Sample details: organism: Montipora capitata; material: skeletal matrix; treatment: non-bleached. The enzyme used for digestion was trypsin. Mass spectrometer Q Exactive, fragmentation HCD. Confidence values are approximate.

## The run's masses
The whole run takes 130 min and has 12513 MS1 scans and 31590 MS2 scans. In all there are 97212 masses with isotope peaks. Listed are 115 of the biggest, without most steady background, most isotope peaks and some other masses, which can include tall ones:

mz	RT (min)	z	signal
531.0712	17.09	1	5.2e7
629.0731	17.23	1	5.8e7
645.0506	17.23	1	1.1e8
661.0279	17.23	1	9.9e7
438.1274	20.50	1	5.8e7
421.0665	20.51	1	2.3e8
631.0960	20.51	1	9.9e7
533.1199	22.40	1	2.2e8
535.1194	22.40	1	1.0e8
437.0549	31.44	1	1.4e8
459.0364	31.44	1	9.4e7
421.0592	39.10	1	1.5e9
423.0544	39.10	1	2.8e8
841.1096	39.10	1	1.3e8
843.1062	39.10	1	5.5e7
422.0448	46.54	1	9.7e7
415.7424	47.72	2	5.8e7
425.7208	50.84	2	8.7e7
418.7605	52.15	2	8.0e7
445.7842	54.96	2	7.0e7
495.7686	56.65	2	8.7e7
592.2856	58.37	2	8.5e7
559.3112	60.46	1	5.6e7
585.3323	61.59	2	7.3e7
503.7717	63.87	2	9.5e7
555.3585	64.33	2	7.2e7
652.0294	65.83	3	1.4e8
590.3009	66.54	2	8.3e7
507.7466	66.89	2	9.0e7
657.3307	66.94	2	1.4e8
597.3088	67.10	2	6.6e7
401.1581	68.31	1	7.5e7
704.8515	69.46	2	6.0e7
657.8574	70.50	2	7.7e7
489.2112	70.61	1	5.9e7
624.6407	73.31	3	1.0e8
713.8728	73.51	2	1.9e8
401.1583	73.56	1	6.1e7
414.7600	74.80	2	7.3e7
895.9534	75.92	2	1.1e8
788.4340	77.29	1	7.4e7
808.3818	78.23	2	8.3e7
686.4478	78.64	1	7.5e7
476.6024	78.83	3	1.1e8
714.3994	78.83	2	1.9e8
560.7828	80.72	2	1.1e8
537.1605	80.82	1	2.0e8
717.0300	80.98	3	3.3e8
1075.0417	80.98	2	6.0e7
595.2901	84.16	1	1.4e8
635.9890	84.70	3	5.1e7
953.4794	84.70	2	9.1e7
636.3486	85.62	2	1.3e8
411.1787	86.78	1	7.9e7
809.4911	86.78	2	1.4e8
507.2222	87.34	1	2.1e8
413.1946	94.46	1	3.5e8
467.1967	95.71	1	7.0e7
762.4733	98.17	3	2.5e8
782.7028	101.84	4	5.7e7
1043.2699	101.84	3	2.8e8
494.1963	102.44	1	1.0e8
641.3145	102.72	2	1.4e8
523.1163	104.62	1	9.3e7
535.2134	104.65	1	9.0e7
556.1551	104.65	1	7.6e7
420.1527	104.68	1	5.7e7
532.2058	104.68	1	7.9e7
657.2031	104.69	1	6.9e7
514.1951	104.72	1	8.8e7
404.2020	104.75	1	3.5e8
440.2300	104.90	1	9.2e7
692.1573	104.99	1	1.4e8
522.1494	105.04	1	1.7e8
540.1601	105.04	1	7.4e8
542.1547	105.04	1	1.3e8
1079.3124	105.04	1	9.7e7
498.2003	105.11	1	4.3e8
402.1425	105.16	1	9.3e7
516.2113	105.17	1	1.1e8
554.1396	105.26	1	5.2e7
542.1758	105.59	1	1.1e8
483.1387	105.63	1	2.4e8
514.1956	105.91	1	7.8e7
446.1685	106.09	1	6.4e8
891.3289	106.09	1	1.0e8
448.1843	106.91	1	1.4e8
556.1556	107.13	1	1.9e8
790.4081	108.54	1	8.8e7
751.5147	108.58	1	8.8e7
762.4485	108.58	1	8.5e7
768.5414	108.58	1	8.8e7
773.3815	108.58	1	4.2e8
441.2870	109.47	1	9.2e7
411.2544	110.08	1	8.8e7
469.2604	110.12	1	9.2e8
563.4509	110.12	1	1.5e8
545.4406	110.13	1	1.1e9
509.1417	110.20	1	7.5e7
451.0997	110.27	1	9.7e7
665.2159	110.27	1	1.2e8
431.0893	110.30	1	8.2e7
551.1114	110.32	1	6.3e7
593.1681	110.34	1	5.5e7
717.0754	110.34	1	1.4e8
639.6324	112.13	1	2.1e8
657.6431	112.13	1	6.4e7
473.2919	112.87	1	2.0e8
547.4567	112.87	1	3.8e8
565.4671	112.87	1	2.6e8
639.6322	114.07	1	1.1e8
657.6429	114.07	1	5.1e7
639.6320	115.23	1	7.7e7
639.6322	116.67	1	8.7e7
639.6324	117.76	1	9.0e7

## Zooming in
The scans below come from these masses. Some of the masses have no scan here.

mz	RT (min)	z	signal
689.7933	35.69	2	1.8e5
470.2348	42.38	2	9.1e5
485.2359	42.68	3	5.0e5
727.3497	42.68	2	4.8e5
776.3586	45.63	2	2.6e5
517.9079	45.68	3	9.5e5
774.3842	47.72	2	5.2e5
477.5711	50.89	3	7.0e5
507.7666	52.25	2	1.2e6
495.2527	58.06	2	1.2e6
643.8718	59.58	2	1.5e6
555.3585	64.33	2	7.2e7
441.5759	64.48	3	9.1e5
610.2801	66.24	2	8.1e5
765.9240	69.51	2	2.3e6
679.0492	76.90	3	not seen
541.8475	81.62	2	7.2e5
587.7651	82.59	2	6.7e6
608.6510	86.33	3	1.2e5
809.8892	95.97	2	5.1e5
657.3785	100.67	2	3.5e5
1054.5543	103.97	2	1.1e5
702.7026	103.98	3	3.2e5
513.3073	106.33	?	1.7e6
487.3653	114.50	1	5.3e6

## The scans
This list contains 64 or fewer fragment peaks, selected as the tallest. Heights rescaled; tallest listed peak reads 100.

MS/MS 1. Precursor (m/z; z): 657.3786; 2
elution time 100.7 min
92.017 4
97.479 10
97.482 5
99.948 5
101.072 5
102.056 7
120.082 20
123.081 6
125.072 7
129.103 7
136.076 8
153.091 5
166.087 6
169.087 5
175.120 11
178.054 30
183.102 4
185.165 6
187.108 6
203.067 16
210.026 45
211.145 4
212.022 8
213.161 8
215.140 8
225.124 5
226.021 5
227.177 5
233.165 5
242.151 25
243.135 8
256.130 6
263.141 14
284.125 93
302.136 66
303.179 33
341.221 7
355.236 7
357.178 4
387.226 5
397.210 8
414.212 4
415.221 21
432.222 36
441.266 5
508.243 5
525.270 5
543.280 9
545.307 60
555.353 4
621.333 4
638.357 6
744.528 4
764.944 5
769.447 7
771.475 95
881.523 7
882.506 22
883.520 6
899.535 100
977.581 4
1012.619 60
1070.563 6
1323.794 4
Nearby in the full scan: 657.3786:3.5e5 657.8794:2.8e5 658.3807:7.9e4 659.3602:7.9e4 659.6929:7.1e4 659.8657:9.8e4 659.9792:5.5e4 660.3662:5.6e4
Sequence: DSVLQLLLEGAR (0.99)
Annotated peaks:
101.072,Q immonium
102.056,E immonium
175.120,y(1)
185.165,int VL-CO
187.108,int SV
203.067,b(2)
213.161,int VL
215.140,int LE-CO
225.124,int LE-H2O
227.177,int LL
242.151,int LQ
243.135,int LE
284.125,b(3)-H2O
302.136,b(3)
303.179,y(3)
341.221,int VLQ
355.236,int LQL
387.226,a(4)
397.210,b(4)-H2O
414.212,y(4)-H2O
415.221,b(4)
432.222,y(4)
441.266,y(8)-H2O++
525.270,b(5)-H2O
543.280,b(5)
545.307,y(5)
638.357,b(6)-H2O
769.447,b(7)
771.475,y(7)
881.523,y(8)-H2O
882.506,y(8)-NH3
899.535,y(8)
1012.619,y(9)

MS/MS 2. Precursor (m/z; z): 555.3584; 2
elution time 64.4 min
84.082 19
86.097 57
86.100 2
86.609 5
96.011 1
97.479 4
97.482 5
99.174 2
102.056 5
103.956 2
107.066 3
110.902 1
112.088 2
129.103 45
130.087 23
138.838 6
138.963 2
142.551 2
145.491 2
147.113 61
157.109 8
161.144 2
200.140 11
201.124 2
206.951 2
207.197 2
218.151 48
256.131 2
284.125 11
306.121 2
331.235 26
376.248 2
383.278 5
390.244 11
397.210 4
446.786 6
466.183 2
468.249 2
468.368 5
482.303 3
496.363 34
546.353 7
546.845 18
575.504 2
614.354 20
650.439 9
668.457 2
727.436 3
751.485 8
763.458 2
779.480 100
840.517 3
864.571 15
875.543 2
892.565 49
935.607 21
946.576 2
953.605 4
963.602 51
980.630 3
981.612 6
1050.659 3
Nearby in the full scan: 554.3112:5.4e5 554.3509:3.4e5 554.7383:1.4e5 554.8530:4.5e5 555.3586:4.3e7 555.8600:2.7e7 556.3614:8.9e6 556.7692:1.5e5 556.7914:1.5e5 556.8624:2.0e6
Sequence: RLLLPGELAK (0.99)
Annotated peaks:
84.082,K-NH3 immonium
86.097,L/I immonium
102.056,E immonium
112.088,R-NH3 immonium
129.103,y(1)-H2O
130.087,y(1)-NH3
147.113,y(1)
200.140,y(2)-H2O
201.124,y(2)-NH3
218.151,y(2)
284.125,int PGE
331.235,y(3)
383.278,b(3)
390.244,b(7)++
397.210,int LPGE
446.786,b(8)++
468.249,int PGELA
468.368,a(4)
482.303,b(9)++
496.363,b(4)
546.353,p-H2O++
546.845,p-NH3++
614.354,y(6)
650.439,b(6)
727.436,y(7)
751.485,a(7)
779.480,b(7)
840.517,y(8)
864.571,a(8)
875.543,b(8)-NH3
892.565,b(8)
935.607,a(9)
946.576,b(9)-NH3
953.605,y(9)
963.602,b(9)

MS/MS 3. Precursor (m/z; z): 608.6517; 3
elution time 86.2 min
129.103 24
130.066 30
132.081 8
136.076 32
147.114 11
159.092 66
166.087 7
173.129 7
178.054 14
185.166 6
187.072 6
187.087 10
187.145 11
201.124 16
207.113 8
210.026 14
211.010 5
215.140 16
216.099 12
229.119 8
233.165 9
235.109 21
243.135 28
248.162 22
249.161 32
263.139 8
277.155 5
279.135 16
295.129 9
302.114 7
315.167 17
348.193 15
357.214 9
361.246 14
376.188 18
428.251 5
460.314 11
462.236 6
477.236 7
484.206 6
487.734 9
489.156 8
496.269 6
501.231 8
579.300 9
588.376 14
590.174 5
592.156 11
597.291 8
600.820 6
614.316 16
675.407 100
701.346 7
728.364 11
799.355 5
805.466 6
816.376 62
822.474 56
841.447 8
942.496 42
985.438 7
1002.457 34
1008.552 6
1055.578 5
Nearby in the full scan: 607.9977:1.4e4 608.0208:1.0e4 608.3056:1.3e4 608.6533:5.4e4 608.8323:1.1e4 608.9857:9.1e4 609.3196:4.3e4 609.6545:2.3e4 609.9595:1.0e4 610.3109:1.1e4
Sequence: KEENLSDWFSQVITK (0.90)
Annotated peaks:
129.103,y(1)-H2O
147.114,y(1)
159.092,W immonium
173.129,int LS-CO
187.145,int IT-CO
201.124,int LS
207.113,int FS-CO
215.140,int IT
216.099,int SQ
235.109,int FS
248.162,y(2)
302.114,int DW
315.167,int NLS
361.246,y(3)
428.251,int SQVI
460.314,y(4)
462.236,int FSQV
484.206,b(4)-NH3
496.269,y(8)-NH3++
501.231,b(4)
588.376,y(5)
597.291,b(5)-NH3
614.316,b(5)
675.407,y(6)
701.346,b(6)
799.355,b(7)-NH3
816.376,b(7)
822.474,y(7)
985.438,b(8)-NH3
1002.457,b(8)
1008.552,y(8)

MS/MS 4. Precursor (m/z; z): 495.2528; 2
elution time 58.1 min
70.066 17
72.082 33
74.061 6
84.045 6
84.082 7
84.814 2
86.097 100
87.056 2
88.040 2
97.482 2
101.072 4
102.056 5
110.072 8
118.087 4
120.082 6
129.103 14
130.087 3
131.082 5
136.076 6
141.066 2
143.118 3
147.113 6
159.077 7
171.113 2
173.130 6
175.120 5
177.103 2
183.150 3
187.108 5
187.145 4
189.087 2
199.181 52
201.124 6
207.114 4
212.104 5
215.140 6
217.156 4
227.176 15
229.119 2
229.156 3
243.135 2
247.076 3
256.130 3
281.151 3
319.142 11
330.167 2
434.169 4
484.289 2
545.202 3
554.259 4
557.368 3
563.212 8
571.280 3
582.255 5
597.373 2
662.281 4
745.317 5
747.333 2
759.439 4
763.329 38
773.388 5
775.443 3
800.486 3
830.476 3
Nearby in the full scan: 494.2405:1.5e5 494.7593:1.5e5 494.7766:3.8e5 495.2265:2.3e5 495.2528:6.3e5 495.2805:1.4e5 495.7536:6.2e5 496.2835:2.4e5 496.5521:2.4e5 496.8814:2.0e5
Sequence: ILTVEDHY (0.98)
Annotated peaks:
72.082,V immonium
74.061,T immonium
84.045,E-H2O immonium
86.097,L/I immonium
88.040,D immonium
102.056,E immonium
110.072,H immonium
136.076,Y immonium
173.130,int TV-CO
187.145,int LT-CO
199.181,a(2)
201.124,int TV
215.140,int LT
227.176,b(2)
229.119,int VE
319.142,y(2)
330.167,int TVE
434.169,y(3)
545.202,y(4)-H2O
563.212,y(4)
662.281,y(5)
745.317,y(6)-H2O
763.329,y(6)

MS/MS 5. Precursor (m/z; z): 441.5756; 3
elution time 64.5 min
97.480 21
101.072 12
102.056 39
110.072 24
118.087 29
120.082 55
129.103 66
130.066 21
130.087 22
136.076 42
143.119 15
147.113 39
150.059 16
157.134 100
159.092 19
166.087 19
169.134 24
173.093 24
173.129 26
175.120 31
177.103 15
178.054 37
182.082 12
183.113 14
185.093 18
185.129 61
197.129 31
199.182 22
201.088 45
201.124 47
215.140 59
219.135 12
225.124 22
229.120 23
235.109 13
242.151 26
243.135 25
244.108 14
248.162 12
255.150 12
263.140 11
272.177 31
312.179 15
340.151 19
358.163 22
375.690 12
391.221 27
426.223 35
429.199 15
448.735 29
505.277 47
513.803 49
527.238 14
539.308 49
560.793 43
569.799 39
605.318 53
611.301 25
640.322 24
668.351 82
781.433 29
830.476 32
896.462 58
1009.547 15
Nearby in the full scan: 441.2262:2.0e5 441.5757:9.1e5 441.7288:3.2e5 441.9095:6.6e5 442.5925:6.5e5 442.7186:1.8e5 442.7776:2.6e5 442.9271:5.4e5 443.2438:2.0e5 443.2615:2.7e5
Sequence: LAEIDIELNHR (0.99)
Annotated peaks:
102.056,E immonium
110.072,H immonium
157.134,a(2)
175.120,y(1)
185.129,b(2)
312.179,y(2)
340.151,int EID-H2O
358.163,int EID
391.221,y(6)++
426.223,y(3)
429.199,int AEID
448.735,y(7)++
505.277,y(8)++
539.308,y(4)
560.793,y(9)-H2O++
569.799,y(9)++
605.318,y(10)++
668.351,y(5)
781.433,y(6)
896.462,y(7)
1009.547,y(8)

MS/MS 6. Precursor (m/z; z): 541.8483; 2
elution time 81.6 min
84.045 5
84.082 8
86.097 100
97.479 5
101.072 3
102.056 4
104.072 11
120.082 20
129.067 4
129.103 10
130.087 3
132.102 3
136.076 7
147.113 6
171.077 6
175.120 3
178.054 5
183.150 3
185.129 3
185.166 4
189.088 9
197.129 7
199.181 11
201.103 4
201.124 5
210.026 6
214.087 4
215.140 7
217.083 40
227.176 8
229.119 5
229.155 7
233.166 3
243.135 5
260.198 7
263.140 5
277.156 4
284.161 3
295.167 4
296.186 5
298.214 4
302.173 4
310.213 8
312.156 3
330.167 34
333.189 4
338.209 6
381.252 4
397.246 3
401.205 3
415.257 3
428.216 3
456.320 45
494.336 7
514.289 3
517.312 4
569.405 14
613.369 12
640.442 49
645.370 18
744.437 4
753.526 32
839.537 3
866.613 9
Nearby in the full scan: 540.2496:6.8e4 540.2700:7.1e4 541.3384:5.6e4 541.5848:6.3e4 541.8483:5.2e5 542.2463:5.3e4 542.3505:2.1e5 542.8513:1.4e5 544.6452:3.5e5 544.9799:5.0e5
Sequence: TDLLAIPVIK (0.99)
Annotated peaks:
84.082,K-NH3 immonium
86.097,L/I immonium
129.103,y(1)-H2O
130.087,y(1)-NH3
147.113,y(1)
185.129,int LA
189.088,a(2)
197.129,int PV
199.181,int LL-CO
201.124,int DL-CO
217.083,b(2)
227.176,int LL
229.119,int DL
260.198,y(2)
298.214,int LLA
302.173,a(3)
310.213,int IPV
312.156,b(3)-H2O
330.167,b(3)
381.252,int AIPV
456.320,y(4)
514.289,b(5)
569.405,y(5)
640.442,y(6)
753.526,y(7)
866.613,y(8)

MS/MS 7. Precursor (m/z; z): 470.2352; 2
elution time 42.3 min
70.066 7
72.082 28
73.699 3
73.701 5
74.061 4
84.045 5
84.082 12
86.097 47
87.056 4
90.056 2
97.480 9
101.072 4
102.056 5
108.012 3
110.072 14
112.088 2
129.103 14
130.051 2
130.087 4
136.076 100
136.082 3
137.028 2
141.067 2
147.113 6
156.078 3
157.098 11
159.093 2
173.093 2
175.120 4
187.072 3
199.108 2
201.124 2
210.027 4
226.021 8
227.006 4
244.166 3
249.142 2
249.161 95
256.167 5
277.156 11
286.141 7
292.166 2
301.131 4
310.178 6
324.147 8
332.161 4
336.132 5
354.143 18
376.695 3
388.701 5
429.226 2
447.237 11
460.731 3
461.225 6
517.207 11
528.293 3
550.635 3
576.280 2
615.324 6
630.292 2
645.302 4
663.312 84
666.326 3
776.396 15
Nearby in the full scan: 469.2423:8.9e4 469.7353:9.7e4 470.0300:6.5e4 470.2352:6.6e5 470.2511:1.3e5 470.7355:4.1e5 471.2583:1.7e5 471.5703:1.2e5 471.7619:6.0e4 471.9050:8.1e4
Sequence: YISEHYK (0.45) or YLSEHYK (0.45)
Annotated peaks, assuming the first:
84.045,E-H2O immonium
84.082,K-NH3 immonium
86.097,L/I immonium
102.056,E immonium
110.072,H immonium
129.103,y(1)-H2O
130.087,y(1)-NH3
136.076,Y immonium
147.113,y(1)
201.124,int IS
249.161,a(2)
277.156,b(2)
292.166,y(2)-H2O
301.131,int HY
310.178,y(2)
332.161,y(5)++
336.132,int SEH-H2O
354.143,int SEH
388.701,y(6)++
429.226,y(3)-H2O
447.237,y(3)
461.225,p-H2O++
517.207,int SEHY
576.280,y(4)
630.292,b(5)
645.302,y(5)-H2O
663.312,y(5)
776.396,y(6)

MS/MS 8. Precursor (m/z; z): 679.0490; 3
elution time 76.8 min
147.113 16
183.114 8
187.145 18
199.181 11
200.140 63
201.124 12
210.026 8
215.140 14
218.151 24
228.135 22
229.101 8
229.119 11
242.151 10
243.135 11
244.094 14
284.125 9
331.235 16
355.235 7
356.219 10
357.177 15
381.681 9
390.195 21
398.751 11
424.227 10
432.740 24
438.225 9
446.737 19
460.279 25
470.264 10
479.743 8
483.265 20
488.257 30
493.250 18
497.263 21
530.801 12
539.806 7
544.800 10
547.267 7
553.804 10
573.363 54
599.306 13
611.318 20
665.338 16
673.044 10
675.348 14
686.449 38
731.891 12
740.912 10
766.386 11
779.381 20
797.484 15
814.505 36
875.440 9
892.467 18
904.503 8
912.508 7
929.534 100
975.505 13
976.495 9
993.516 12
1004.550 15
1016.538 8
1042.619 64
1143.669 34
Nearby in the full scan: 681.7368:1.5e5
Sequence: NIKHN(+0.98)GNLTLDQIIEIAK (0.85)
Annotated peaks:
147.113,y(1)
187.145,int LT-CO
200.140,a(2)
201.124,y(2)-NH3
215.140,int LT
218.151,y(2)
228.135,b(2)
229.119,int LD
242.151,int QI
243.135,int IE
244.094,int DQ
331.235,y(3)
355.235,int QII
356.219,int IIE
357.177,int LDQ
381.681,b(7)-NH3++
390.195,b(7)++
398.751,y(7)-H2O++
438.225,b(8)-NH3++
446.737,b(8)++
460.279,y(4)
470.264,int LDQI
488.257,b(9)-H2O++
497.263,b(9)++
544.800,b(10)-H2O++
553.804,b(10)++
573.363,y(5)
611.318,b(11)++
665.338,b(6)
673.044,p-H2O+++
675.348,b(12)++
686.449,y(6)
731.891,b(13)++
779.381,b(7)
797.484,y(7)-NH3
814.505,y(7)
875.440,b(8)-NH3
892.467,b(8)
904.503,y(16)++
912.508,y(8)-NH3
929.534,y(8)
975.505,b(9)-H2O
976.495,b(9)-NH3
993.516,b(9)
1042.619,y(9)
1143.669,y(10)

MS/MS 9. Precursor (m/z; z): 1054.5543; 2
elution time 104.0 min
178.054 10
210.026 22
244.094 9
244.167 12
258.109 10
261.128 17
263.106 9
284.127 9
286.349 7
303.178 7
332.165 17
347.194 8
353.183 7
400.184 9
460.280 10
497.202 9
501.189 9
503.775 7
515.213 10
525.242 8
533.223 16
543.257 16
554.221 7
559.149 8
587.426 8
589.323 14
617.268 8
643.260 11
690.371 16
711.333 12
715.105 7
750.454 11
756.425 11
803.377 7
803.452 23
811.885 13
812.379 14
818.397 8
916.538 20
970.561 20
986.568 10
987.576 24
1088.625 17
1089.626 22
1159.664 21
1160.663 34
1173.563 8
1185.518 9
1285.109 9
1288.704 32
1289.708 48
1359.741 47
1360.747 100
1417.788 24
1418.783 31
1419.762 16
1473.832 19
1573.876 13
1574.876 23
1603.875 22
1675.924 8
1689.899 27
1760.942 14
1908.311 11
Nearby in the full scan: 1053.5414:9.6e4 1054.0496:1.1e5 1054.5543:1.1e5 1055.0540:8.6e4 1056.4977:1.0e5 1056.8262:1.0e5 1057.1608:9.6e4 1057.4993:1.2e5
Sequence: TSSAADTLAEATALLTELEAK picked at isotope +2 (0.99)
Annotated peaks:
258.109,b(3)-H2O
347.194,y(3)
400.184,b(5)-H2O
460.280,y(4)
515.213,b(6)-H2O
533.223,b(6)
589.323,y(5)
690.371,y(6)
803.452,y(7)
818.397,b(9)
916.538,y(8)
987.576,y(9)
1088.625,y(10)
1089.626,y(10) 13C
1159.664,y(11)
1160.663,y(11) 13C
1288.704,y(12)
1289.708,y(12) 13C
1359.741,y(13)
1360.747,y(13) 13C
1573.876,y(15)
1574.876,y(15) 13C

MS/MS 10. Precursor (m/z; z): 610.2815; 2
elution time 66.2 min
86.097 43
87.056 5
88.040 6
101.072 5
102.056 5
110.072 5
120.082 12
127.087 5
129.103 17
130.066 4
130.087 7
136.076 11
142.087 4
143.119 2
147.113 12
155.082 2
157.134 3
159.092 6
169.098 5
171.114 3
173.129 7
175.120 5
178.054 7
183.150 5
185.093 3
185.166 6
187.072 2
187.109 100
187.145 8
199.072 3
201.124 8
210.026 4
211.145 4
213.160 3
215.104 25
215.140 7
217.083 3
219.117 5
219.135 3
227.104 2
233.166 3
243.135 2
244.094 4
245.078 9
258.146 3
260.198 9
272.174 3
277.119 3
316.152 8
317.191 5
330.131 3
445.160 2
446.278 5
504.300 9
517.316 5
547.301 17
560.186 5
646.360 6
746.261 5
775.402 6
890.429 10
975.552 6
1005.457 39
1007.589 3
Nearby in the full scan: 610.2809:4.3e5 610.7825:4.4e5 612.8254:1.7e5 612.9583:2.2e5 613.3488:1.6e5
Sequence: DVDDEEAWIK (0.99)
Annotated peaks:
86.097,L/I immonium
88.040,a(1)
102.056,E immonium
129.103,y(1)-H2O
130.087,y(1)-NH3
147.113,y(1)
159.092,W immonium
187.109,a(2)
215.104,b(2)
217.083,int DE-CO
245.078,int DE
260.198,y(2)
330.131,b(3)
445.160,b(4)
446.278,y(3)
517.316,y(4)
646.360,y(5)
775.402,y(6)
890.429,y(7)
1005.457,y(8)

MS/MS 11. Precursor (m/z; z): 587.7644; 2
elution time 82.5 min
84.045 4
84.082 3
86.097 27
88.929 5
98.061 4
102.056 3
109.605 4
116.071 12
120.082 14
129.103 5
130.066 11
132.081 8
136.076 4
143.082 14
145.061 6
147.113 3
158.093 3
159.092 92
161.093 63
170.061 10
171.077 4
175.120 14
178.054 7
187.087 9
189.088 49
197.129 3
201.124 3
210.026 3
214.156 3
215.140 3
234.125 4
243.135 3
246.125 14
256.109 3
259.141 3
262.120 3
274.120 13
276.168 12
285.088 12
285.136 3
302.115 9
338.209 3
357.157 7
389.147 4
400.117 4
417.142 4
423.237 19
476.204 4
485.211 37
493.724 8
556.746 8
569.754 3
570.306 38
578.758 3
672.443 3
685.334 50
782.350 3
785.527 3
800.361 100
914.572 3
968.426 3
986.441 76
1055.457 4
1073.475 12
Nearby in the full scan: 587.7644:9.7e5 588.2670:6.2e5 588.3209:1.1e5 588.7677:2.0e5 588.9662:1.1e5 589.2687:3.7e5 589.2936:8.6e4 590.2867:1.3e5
Sequence: TSWDDFFTR (0.99)
Annotated peaks:
120.082,F immonium
158.093,y(1)-NH3
159.092,W immonium
161.093,a(2)
171.077,b(2)-H2O
175.120,y(1)
189.088,b(2)
246.125,int SW-CO
256.109,int SW-H2O
259.141,y(2)-NH3
274.120,int SW
276.168,y(2)
302.115,int WD
357.157,b(3)-H2O
389.147,int SWD
417.142,int WDD
423.237,y(3)
485.211,y(7)-NH3++
493.724,y(7)++
570.306,y(4)
578.758,p-H2O++
685.334,y(5)
782.350,y(6)-H2O
800.361,y(6)
968.426,y(7)-H2O
986.441,y(7)
1055.457,y(8)-H2O
1073.475,y(8)

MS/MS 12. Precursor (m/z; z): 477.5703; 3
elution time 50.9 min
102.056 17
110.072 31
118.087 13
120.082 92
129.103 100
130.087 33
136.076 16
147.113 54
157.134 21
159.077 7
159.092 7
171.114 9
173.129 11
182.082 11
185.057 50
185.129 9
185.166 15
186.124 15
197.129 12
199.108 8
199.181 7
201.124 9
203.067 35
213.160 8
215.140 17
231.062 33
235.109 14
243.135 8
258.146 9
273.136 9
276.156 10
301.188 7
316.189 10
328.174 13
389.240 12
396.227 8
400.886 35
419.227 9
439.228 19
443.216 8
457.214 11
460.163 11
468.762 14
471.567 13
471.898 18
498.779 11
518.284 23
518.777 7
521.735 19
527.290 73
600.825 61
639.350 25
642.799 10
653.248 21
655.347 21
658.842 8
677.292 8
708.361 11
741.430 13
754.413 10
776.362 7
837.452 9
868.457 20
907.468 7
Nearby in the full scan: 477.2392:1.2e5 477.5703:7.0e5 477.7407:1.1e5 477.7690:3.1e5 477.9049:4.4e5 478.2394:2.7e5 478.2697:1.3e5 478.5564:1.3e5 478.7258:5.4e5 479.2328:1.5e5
Sequence: DDFGKNVHELEK (0.99)
Annotated peaks:
102.056,E immonium
110.072,H immonium
120.082,F immonium
129.103,y(1)-H2O
130.087,y(1)-NH3
147.113,y(1)
186.124,int GK
203.067,a(2)
215.140,int EL-CO
231.062,b(2)
243.135,int EL
258.146,y(2)-H2O
276.156,y(2)
328.174,y(5)++
389.240,y(3)
400.886,y(10)+++
439.228,y(11)+++
457.214,b(8)++
471.567,p-H2O+++
471.898,p-NH3+++
498.779,y(8)++
518.284,y(4)
518.777,y(9)-NH3++
521.735,b(9)++
527.290,y(9)++
600.825,y(10)++
642.799,b(11)++
655.347,y(5)
677.292,b(6)
754.413,y(6)
776.362,b(7)
868.457,y(7)

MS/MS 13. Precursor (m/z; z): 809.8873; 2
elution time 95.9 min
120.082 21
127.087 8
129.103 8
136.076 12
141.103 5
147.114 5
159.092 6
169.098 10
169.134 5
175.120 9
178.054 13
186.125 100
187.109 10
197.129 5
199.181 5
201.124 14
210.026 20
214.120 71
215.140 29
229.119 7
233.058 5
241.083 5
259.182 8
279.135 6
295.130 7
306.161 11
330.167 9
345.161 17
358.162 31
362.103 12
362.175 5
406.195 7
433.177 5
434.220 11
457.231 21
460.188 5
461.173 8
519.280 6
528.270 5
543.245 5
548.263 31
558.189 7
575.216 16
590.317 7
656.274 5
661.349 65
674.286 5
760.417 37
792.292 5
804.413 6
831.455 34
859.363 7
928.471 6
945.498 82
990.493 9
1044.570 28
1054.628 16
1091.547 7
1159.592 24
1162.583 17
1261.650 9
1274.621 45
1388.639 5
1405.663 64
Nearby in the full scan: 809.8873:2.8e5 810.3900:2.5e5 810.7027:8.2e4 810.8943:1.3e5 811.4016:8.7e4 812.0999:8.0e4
Sequence: NVMDDVNAVLNQMR (0.90)
Annotated peaks:
175.120,y(1)
186.125,a(2)
214.120,b(2)
306.161,y(2)
345.161,b(3)
362.103,int MDD
434.220,y(3)
460.188,b(4)
461.173,int VMDD
548.263,y(4)
558.189,b(5)-NH3
575.216,b(5)
656.274,b(6)-H2O
661.349,y(5)
674.286,b(6)
760.417,y(6)
831.455,y(7)
859.363,b(8)
928.471,y(8)-NH3
945.498,y(8)
1044.570,y(9)
1159.592,y(10)
1274.621,y(11)
1388.639,y(12)-NH3
1405.663,y(12)

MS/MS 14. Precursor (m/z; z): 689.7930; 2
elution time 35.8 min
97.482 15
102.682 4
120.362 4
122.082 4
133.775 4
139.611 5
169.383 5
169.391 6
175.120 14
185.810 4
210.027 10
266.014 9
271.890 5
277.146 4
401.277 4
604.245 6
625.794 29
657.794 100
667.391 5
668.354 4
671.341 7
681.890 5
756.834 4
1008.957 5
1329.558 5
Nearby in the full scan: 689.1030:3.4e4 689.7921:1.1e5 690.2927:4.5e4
Sequence: unknown

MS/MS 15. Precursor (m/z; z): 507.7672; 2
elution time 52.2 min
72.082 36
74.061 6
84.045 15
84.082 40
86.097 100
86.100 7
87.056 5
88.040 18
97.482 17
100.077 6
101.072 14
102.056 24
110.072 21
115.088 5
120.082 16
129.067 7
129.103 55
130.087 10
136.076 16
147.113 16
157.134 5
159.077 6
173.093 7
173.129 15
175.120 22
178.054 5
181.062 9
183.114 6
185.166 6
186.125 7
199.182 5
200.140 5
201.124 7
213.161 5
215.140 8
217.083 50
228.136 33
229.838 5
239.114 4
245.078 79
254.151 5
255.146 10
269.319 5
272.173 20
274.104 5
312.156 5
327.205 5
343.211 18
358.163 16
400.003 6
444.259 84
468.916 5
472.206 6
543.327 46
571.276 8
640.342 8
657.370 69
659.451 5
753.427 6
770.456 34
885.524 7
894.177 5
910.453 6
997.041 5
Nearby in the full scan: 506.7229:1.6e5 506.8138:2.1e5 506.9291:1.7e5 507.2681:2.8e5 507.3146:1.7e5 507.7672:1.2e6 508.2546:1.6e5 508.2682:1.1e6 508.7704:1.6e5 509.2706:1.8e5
Sequence: DELNVTAPR (0.99)
Annotated peaks:
72.082,V immonium
74.061,T immonium
84.045,E-H2O immonium
86.097,L/I immonium
87.056,N immonium
88.040,a(1)
102.056,E immonium
173.093,int TA
173.129,int VT-CO
175.120,y(1)
183.114,int VT-H2O
200.140,int LN-CO
201.124,int VT
217.083,a(2)
228.136,int LN
245.078,b(2)
255.146,y(2)-NH3
272.173,y(2)
327.205,int LNV
343.211,y(3)
358.163,b(3)
444.259,y(4)
472.206,b(4)
543.327,y(5)
571.276,b(5)
640.342,y(6)-NH3
657.370,y(6)
753.427,y(7)-NH3
770.456,y(7)

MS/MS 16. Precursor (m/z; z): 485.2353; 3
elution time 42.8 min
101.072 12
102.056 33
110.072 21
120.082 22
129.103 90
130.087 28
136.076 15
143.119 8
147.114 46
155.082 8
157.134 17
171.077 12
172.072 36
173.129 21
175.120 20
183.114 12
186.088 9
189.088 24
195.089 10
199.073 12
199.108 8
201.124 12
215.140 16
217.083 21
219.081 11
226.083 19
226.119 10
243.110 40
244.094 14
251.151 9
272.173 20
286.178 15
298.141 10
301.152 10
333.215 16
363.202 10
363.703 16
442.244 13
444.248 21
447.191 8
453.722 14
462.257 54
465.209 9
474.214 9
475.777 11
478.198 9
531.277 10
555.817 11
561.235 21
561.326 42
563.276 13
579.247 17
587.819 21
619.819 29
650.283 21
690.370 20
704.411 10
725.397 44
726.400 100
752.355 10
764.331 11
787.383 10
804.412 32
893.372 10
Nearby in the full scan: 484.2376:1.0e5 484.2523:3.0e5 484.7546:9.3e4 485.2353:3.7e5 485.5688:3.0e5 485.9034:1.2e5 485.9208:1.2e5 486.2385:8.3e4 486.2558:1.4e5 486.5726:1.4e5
Sequence: KM(+15.99)DSTANEVESVK (0.99)
Annotated peaks:
102.056,E immonium
129.103,y(1)-H2O
130.087,y(1)-NH3
147.114,y(1)
333.215,y(3)
444.248,y(4)-H2O
447.191,b(8)++
462.257,y(4)
478.198,b(4)
561.326,y(5)
579.247,b(5)
650.283,b(6)
690.370,y(6)
764.331,b(7)
787.383,y(7)-NH3
804.412,y(7)
893.372,b(8)

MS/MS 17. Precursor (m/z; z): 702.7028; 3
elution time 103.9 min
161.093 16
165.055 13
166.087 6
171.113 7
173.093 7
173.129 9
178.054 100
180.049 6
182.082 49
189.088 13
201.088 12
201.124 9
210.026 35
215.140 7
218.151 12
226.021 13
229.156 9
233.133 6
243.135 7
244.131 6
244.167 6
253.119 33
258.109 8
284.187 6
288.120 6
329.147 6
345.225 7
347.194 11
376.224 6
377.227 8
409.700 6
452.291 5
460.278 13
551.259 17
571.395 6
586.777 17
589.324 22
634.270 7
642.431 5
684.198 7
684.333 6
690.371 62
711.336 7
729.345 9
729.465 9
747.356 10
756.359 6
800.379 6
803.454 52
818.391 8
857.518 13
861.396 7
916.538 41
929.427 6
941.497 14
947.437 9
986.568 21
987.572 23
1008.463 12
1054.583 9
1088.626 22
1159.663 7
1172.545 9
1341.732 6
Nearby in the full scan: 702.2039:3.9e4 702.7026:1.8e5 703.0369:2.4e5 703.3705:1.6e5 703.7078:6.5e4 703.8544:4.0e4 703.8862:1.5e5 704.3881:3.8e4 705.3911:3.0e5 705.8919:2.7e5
Sequence: TSSAADTLAEATALLTELEAK (0.99)
Annotated peaks:
161.093,a(2)
173.093,int AT
189.088,b(2)
201.088,int AE
201.124,y(2)-NH3
215.140,int TL
218.151,y(2)
243.135,int EL
244.131,int ATA
258.109,b(3)-H2O
288.120,int ADT
329.147,b(4)-H2O
347.194,y(3)
460.278,y(4)
589.324,y(5)
634.270,b(7)
690.371,y(6)
729.345,b(8)-H2O
747.356,b(8)
800.379,b(9)-H2O
803.454,y(7)
818.391,b(9)
916.538,y(8)
929.427,b(10)-H2O
947.437,b(10)
987.572,y(9)
1088.626,y(10)
1159.663,y(11)
1172.545,b(13)-H2O
1341.732,y(13)-H2O

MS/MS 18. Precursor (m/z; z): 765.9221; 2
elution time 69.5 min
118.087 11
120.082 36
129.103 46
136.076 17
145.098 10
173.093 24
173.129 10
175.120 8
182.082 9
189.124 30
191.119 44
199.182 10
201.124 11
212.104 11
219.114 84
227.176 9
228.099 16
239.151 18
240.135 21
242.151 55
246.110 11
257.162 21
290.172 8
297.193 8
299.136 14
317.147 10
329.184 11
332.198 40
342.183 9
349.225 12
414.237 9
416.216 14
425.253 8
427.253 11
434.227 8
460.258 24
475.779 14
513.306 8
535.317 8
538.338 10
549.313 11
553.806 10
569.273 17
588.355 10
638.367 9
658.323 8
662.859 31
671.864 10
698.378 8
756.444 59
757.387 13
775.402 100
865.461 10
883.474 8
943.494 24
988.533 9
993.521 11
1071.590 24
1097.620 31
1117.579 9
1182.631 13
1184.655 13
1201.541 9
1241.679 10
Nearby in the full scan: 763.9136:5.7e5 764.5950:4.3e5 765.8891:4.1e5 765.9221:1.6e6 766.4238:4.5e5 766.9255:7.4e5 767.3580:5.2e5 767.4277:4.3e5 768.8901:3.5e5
Sequence: AFIQKPAPPFSGTAV (0.99)
Annotated peaks:
118.087,y(1)
120.082,F immonium
145.098,int TA-CO
173.093,int TA
189.124,y(2)
191.119,a(2)
219.114,b(2)
228.099,int SGT-H2O
242.151,int IQ
246.110,int SGT
257.162,int QK
290.172,y(3)
297.193,int KPA
317.147,int SGTA
329.184,y(4)-H2O
332.198,b(3)
342.183,int PPF
416.216,y(5)-H2O
425.253,int QKPA
427.253,b(8)++
434.227,y(5)
460.258,b(4)
475.779,b(9)++
549.313,b(10)++
588.355,b(5)
662.859,b(13)-H2O++
671.864,b(13)++
698.378,b(14)-H2O++
756.444,b(7)
757.387,y(8)-H2O
775.402,y(8)
943.494,y(10)
1071.590,y(11)
1097.620,b(10)
1182.631,y(12)-NH3
1184.655,b(11)
1241.679,b(12)

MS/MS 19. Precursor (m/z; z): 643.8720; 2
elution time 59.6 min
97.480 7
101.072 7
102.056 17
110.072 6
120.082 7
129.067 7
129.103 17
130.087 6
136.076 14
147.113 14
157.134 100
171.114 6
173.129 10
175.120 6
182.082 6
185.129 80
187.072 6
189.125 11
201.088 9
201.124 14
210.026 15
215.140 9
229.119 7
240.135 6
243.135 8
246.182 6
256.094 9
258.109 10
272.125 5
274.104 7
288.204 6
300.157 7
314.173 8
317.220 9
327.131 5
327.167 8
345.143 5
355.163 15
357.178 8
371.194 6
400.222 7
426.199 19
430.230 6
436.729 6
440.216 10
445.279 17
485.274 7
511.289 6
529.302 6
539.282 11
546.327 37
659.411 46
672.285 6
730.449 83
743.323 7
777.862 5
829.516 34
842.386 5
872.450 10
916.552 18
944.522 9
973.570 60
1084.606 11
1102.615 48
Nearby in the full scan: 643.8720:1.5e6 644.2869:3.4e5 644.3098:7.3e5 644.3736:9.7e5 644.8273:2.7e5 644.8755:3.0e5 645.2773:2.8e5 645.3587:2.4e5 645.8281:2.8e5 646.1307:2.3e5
Sequence: ALEGSVAITGAAVK (0.99)
Annotated peaks:
101.072,int GA-CO
102.056,E immonium
129.067,int GA
129.103,y(1)-H2O
130.087,y(1)-NH3
147.113,y(1)
157.134,a(2)
171.114,int VA
185.129,b(2)
187.072,int EG
215.140,int IT
243.135,int LE
246.182,y(2)
256.094,int EGS-H2O
274.104,int EGS
300.157,int LEG
314.173,b(3)
317.220,y(3)
371.194,b(4)
440.216,b(5)-H2O
445.279,y(5)
529.302,y(6)-NH3
539.282,b(6)-H2O
546.327,y(6)
659.411,y(7)
730.449,y(8)
829.516,y(9)
916.552,y(10)
973.570,y(11)
1084.606,y(12)-H2O
1102.615,y(12)

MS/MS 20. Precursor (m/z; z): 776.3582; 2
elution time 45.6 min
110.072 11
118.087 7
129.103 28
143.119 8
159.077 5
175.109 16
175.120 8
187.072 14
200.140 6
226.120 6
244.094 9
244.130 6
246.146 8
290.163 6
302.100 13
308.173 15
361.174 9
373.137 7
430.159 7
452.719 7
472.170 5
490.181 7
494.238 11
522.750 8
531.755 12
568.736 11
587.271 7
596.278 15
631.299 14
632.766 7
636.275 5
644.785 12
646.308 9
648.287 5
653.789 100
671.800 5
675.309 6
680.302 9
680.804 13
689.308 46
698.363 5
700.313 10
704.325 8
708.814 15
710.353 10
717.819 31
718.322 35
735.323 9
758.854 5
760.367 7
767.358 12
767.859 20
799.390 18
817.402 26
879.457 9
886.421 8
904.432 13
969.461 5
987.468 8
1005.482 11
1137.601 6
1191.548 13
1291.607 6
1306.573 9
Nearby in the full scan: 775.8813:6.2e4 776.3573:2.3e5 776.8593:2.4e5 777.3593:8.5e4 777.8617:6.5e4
Sequence: GIHGEHSVSTGEDAGV (0.99)
Annotated peaks:
110.072,H immonium
118.087,y(1)
143.119,a(2)
159.077,int TG
175.109,y(2)
187.072,int GE
244.094,int DAG
246.146,y(3)
290.163,b(3)-H2O
302.100,int GED
308.173,b(3)
361.174,y(4)
373.137,int GEDA
452.719,b(9)++
494.238,b(5)
522.750,b(11)-H2O++
531.755,b(11)++
587.271,b(12)-H2O++
596.278,b(12)++
631.299,b(6)
644.785,b(13)-H2O++
648.287,y(7)
653.789,b(13)++
680.302,b(14)-H2O++
680.804,b(14)-H2O++ 13C
689.308,b(14)++
700.313,b(7)-H2O
708.814,b(15)-H2O++
717.819,b(15)++
718.322,b(15)++ 13C
735.323,y(8)
767.358,p-H2O++
767.859,p-H2O++ 13C
799.390,b(8)-H2O
817.402,b(8)
886.421,b(9)-H2O
904.432,b(9)
987.468,b(10)-H2O
1005.482,b(10)
1191.548,b(12)
1306.573,b(13)

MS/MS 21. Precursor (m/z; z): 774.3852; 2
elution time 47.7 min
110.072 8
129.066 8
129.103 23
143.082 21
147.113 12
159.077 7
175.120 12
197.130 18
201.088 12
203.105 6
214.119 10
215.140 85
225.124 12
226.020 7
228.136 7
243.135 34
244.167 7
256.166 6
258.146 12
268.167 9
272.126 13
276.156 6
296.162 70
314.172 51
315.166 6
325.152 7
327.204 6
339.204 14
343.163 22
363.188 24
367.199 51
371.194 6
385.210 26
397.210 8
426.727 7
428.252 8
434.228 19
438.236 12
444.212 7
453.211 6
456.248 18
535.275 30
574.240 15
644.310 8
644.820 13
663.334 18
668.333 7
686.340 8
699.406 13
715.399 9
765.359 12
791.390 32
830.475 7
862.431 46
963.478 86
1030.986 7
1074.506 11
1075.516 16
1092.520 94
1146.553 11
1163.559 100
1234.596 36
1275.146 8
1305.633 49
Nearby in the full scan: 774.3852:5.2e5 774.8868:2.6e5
Sequence: EIAAAETAQQTASEK (0.99)
Annotated peaks:
129.103,y(1)-H2O
143.082,int AA
147.113,y(1)
159.077,int AS
201.088,int AE
214.119,int AAA
215.140,a(2)
225.124,b(2)-H2O
243.135,b(2)
256.166,int IAA
258.146,y(2)-H2O
272.126,int AAE
276.156,y(2)
296.162,b(3)-H2O
314.172,b(3)
327.204,int IAAA
343.163,int AAAE
363.188,y(3)
367.199,b(4)-H2O
385.210,b(4)
428.252,a(5)
434.228,y(4)
438.236,b(5)-H2O
456.248,b(5)
535.275,y(5)
644.310,y(13)-H2O++
663.334,y(6)
668.333,b(7)-H2O
686.340,b(7)
791.390,y(7)
862.431,y(8)
963.478,y(9)
1074.506,y(10)-H2O
1092.520,y(10)
1163.559,y(11)
1234.596,y(12)
1305.633,y(13)

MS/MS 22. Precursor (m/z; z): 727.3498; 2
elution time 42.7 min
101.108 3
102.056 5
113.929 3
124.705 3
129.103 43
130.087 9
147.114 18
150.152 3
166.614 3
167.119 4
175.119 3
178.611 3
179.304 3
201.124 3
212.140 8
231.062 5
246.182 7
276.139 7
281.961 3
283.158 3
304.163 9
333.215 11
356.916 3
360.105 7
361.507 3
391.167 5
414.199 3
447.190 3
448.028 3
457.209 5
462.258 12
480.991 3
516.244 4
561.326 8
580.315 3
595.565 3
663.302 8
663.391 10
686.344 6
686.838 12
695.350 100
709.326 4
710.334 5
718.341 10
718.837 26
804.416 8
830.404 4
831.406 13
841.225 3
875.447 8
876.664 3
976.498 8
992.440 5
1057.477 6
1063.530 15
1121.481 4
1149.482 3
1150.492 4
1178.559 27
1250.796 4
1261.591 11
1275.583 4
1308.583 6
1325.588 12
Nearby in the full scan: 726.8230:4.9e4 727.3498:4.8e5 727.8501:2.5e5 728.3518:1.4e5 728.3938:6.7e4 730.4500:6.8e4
Same neutral mass as scan 16, at another charge and at about the same time. Recurring here: scan 16's b(8)++, y(1), y(3), y(4), y(5) and y(7).
Sequence: KM(+15.99)DSTANEVESVK (0.99)
Annotated peaks:
101.108,a(1)
102.056,E immonium
129.103,y(1)-H2O
130.087,y(1)-NH3
147.114,y(1)
212.140,b(2)-CH4SO
246.182,y(2)
276.139,b(2)
333.215,y(3)
391.167,b(3)
414.199,b(4)-CH4SO
447.190,b(8)++
462.258,y(4)
561.326,y(5)
663.302,y(12)++
695.350,p-CH4SO++
718.341,p-H2O++
718.837,p-NH3++
804.416,y(7)
875.447,y(8)
976.498,y(9)
992.440,b(9)
1063.530,y(10)
1121.481,b(10)
1178.559,y(11)
1261.591,y(12)-CH4SO
1325.588,y(12)

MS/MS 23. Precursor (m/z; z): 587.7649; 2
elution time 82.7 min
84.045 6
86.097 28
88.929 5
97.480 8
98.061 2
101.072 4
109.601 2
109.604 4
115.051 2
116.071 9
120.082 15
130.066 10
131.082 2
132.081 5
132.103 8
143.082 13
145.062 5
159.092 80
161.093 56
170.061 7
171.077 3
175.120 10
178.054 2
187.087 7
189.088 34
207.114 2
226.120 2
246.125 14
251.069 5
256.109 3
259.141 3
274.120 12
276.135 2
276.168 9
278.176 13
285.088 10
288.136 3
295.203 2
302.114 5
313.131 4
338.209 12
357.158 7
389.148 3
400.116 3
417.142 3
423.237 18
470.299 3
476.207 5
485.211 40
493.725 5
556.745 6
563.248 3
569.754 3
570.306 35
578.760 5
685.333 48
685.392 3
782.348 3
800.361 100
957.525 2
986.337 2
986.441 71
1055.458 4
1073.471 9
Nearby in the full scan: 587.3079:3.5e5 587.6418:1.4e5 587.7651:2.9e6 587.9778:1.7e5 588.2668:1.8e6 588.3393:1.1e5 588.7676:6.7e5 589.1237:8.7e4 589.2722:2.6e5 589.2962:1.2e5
Same precursor as scan 11 and at about the same time. The peaks in common include scan 11's y(2), y(3), y(4), y(5), y(6), y(7), y(7)++ and y(8).
Sequence: TSWDDFFTR (0.99)
Annotated peaks:
120.082,F immonium
159.092,W immonium
161.093,a(2)
171.077,b(2)-H2O
175.120,y(1)
189.088,b(2)
246.125,int SW-CO
256.109,int SW-H2O
259.141,y(2)-NH3
274.120,int SW
276.168,y(2)
302.114,int WD
357.158,b(3)-H2O
389.148,int SWD
417.142,int WDD
423.237,y(3)
485.211,y(7)-NH3++
493.725,y(7)++
570.306,y(4)
578.760,p-H2O++
685.333,y(5)
782.348,y(6)-H2O
800.361,y(6)
986.441,y(7)
1055.458,y(8)-H2O
1073.471,y(8)

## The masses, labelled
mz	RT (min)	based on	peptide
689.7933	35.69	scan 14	unknown
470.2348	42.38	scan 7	YISEHYK (I or L uncertain)
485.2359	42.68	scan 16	KM(+15.99)DSTANEVESVK
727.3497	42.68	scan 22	KM(+15.99)DSTANEVESVK
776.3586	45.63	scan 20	GIHGEHSVSTGEDAGV
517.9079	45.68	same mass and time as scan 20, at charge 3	GIHGEHSVSTGEDAGV
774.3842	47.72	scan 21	EIAAAETAQQTASEK
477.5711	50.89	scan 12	DDFGKNVHELEK
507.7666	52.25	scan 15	DELNVTAPR
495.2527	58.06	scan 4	ILTVEDHY
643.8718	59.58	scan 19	ALEGSVAITGAAVK
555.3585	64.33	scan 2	RLLLPGELAK
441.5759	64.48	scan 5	LAEIDIELNHR
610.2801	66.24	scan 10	DVDDEEAWIK
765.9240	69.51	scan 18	AFIQKPAPPFSGTAV
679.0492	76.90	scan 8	NIKHN(+0.98)GNLTLDQIIEIAK
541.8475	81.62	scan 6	TDLLAIPVIK
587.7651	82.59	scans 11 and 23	TSWDDFFTR
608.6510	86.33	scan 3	KEENLSDWFSQVITK
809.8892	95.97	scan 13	NVMDDVNAVLNQMR
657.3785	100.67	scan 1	DSVLQLLLEGAR
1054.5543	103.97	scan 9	TSSAADTLAEATALLTELEAK picked at isotope +2
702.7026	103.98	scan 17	TSSAADTLAEATALLTELEAK
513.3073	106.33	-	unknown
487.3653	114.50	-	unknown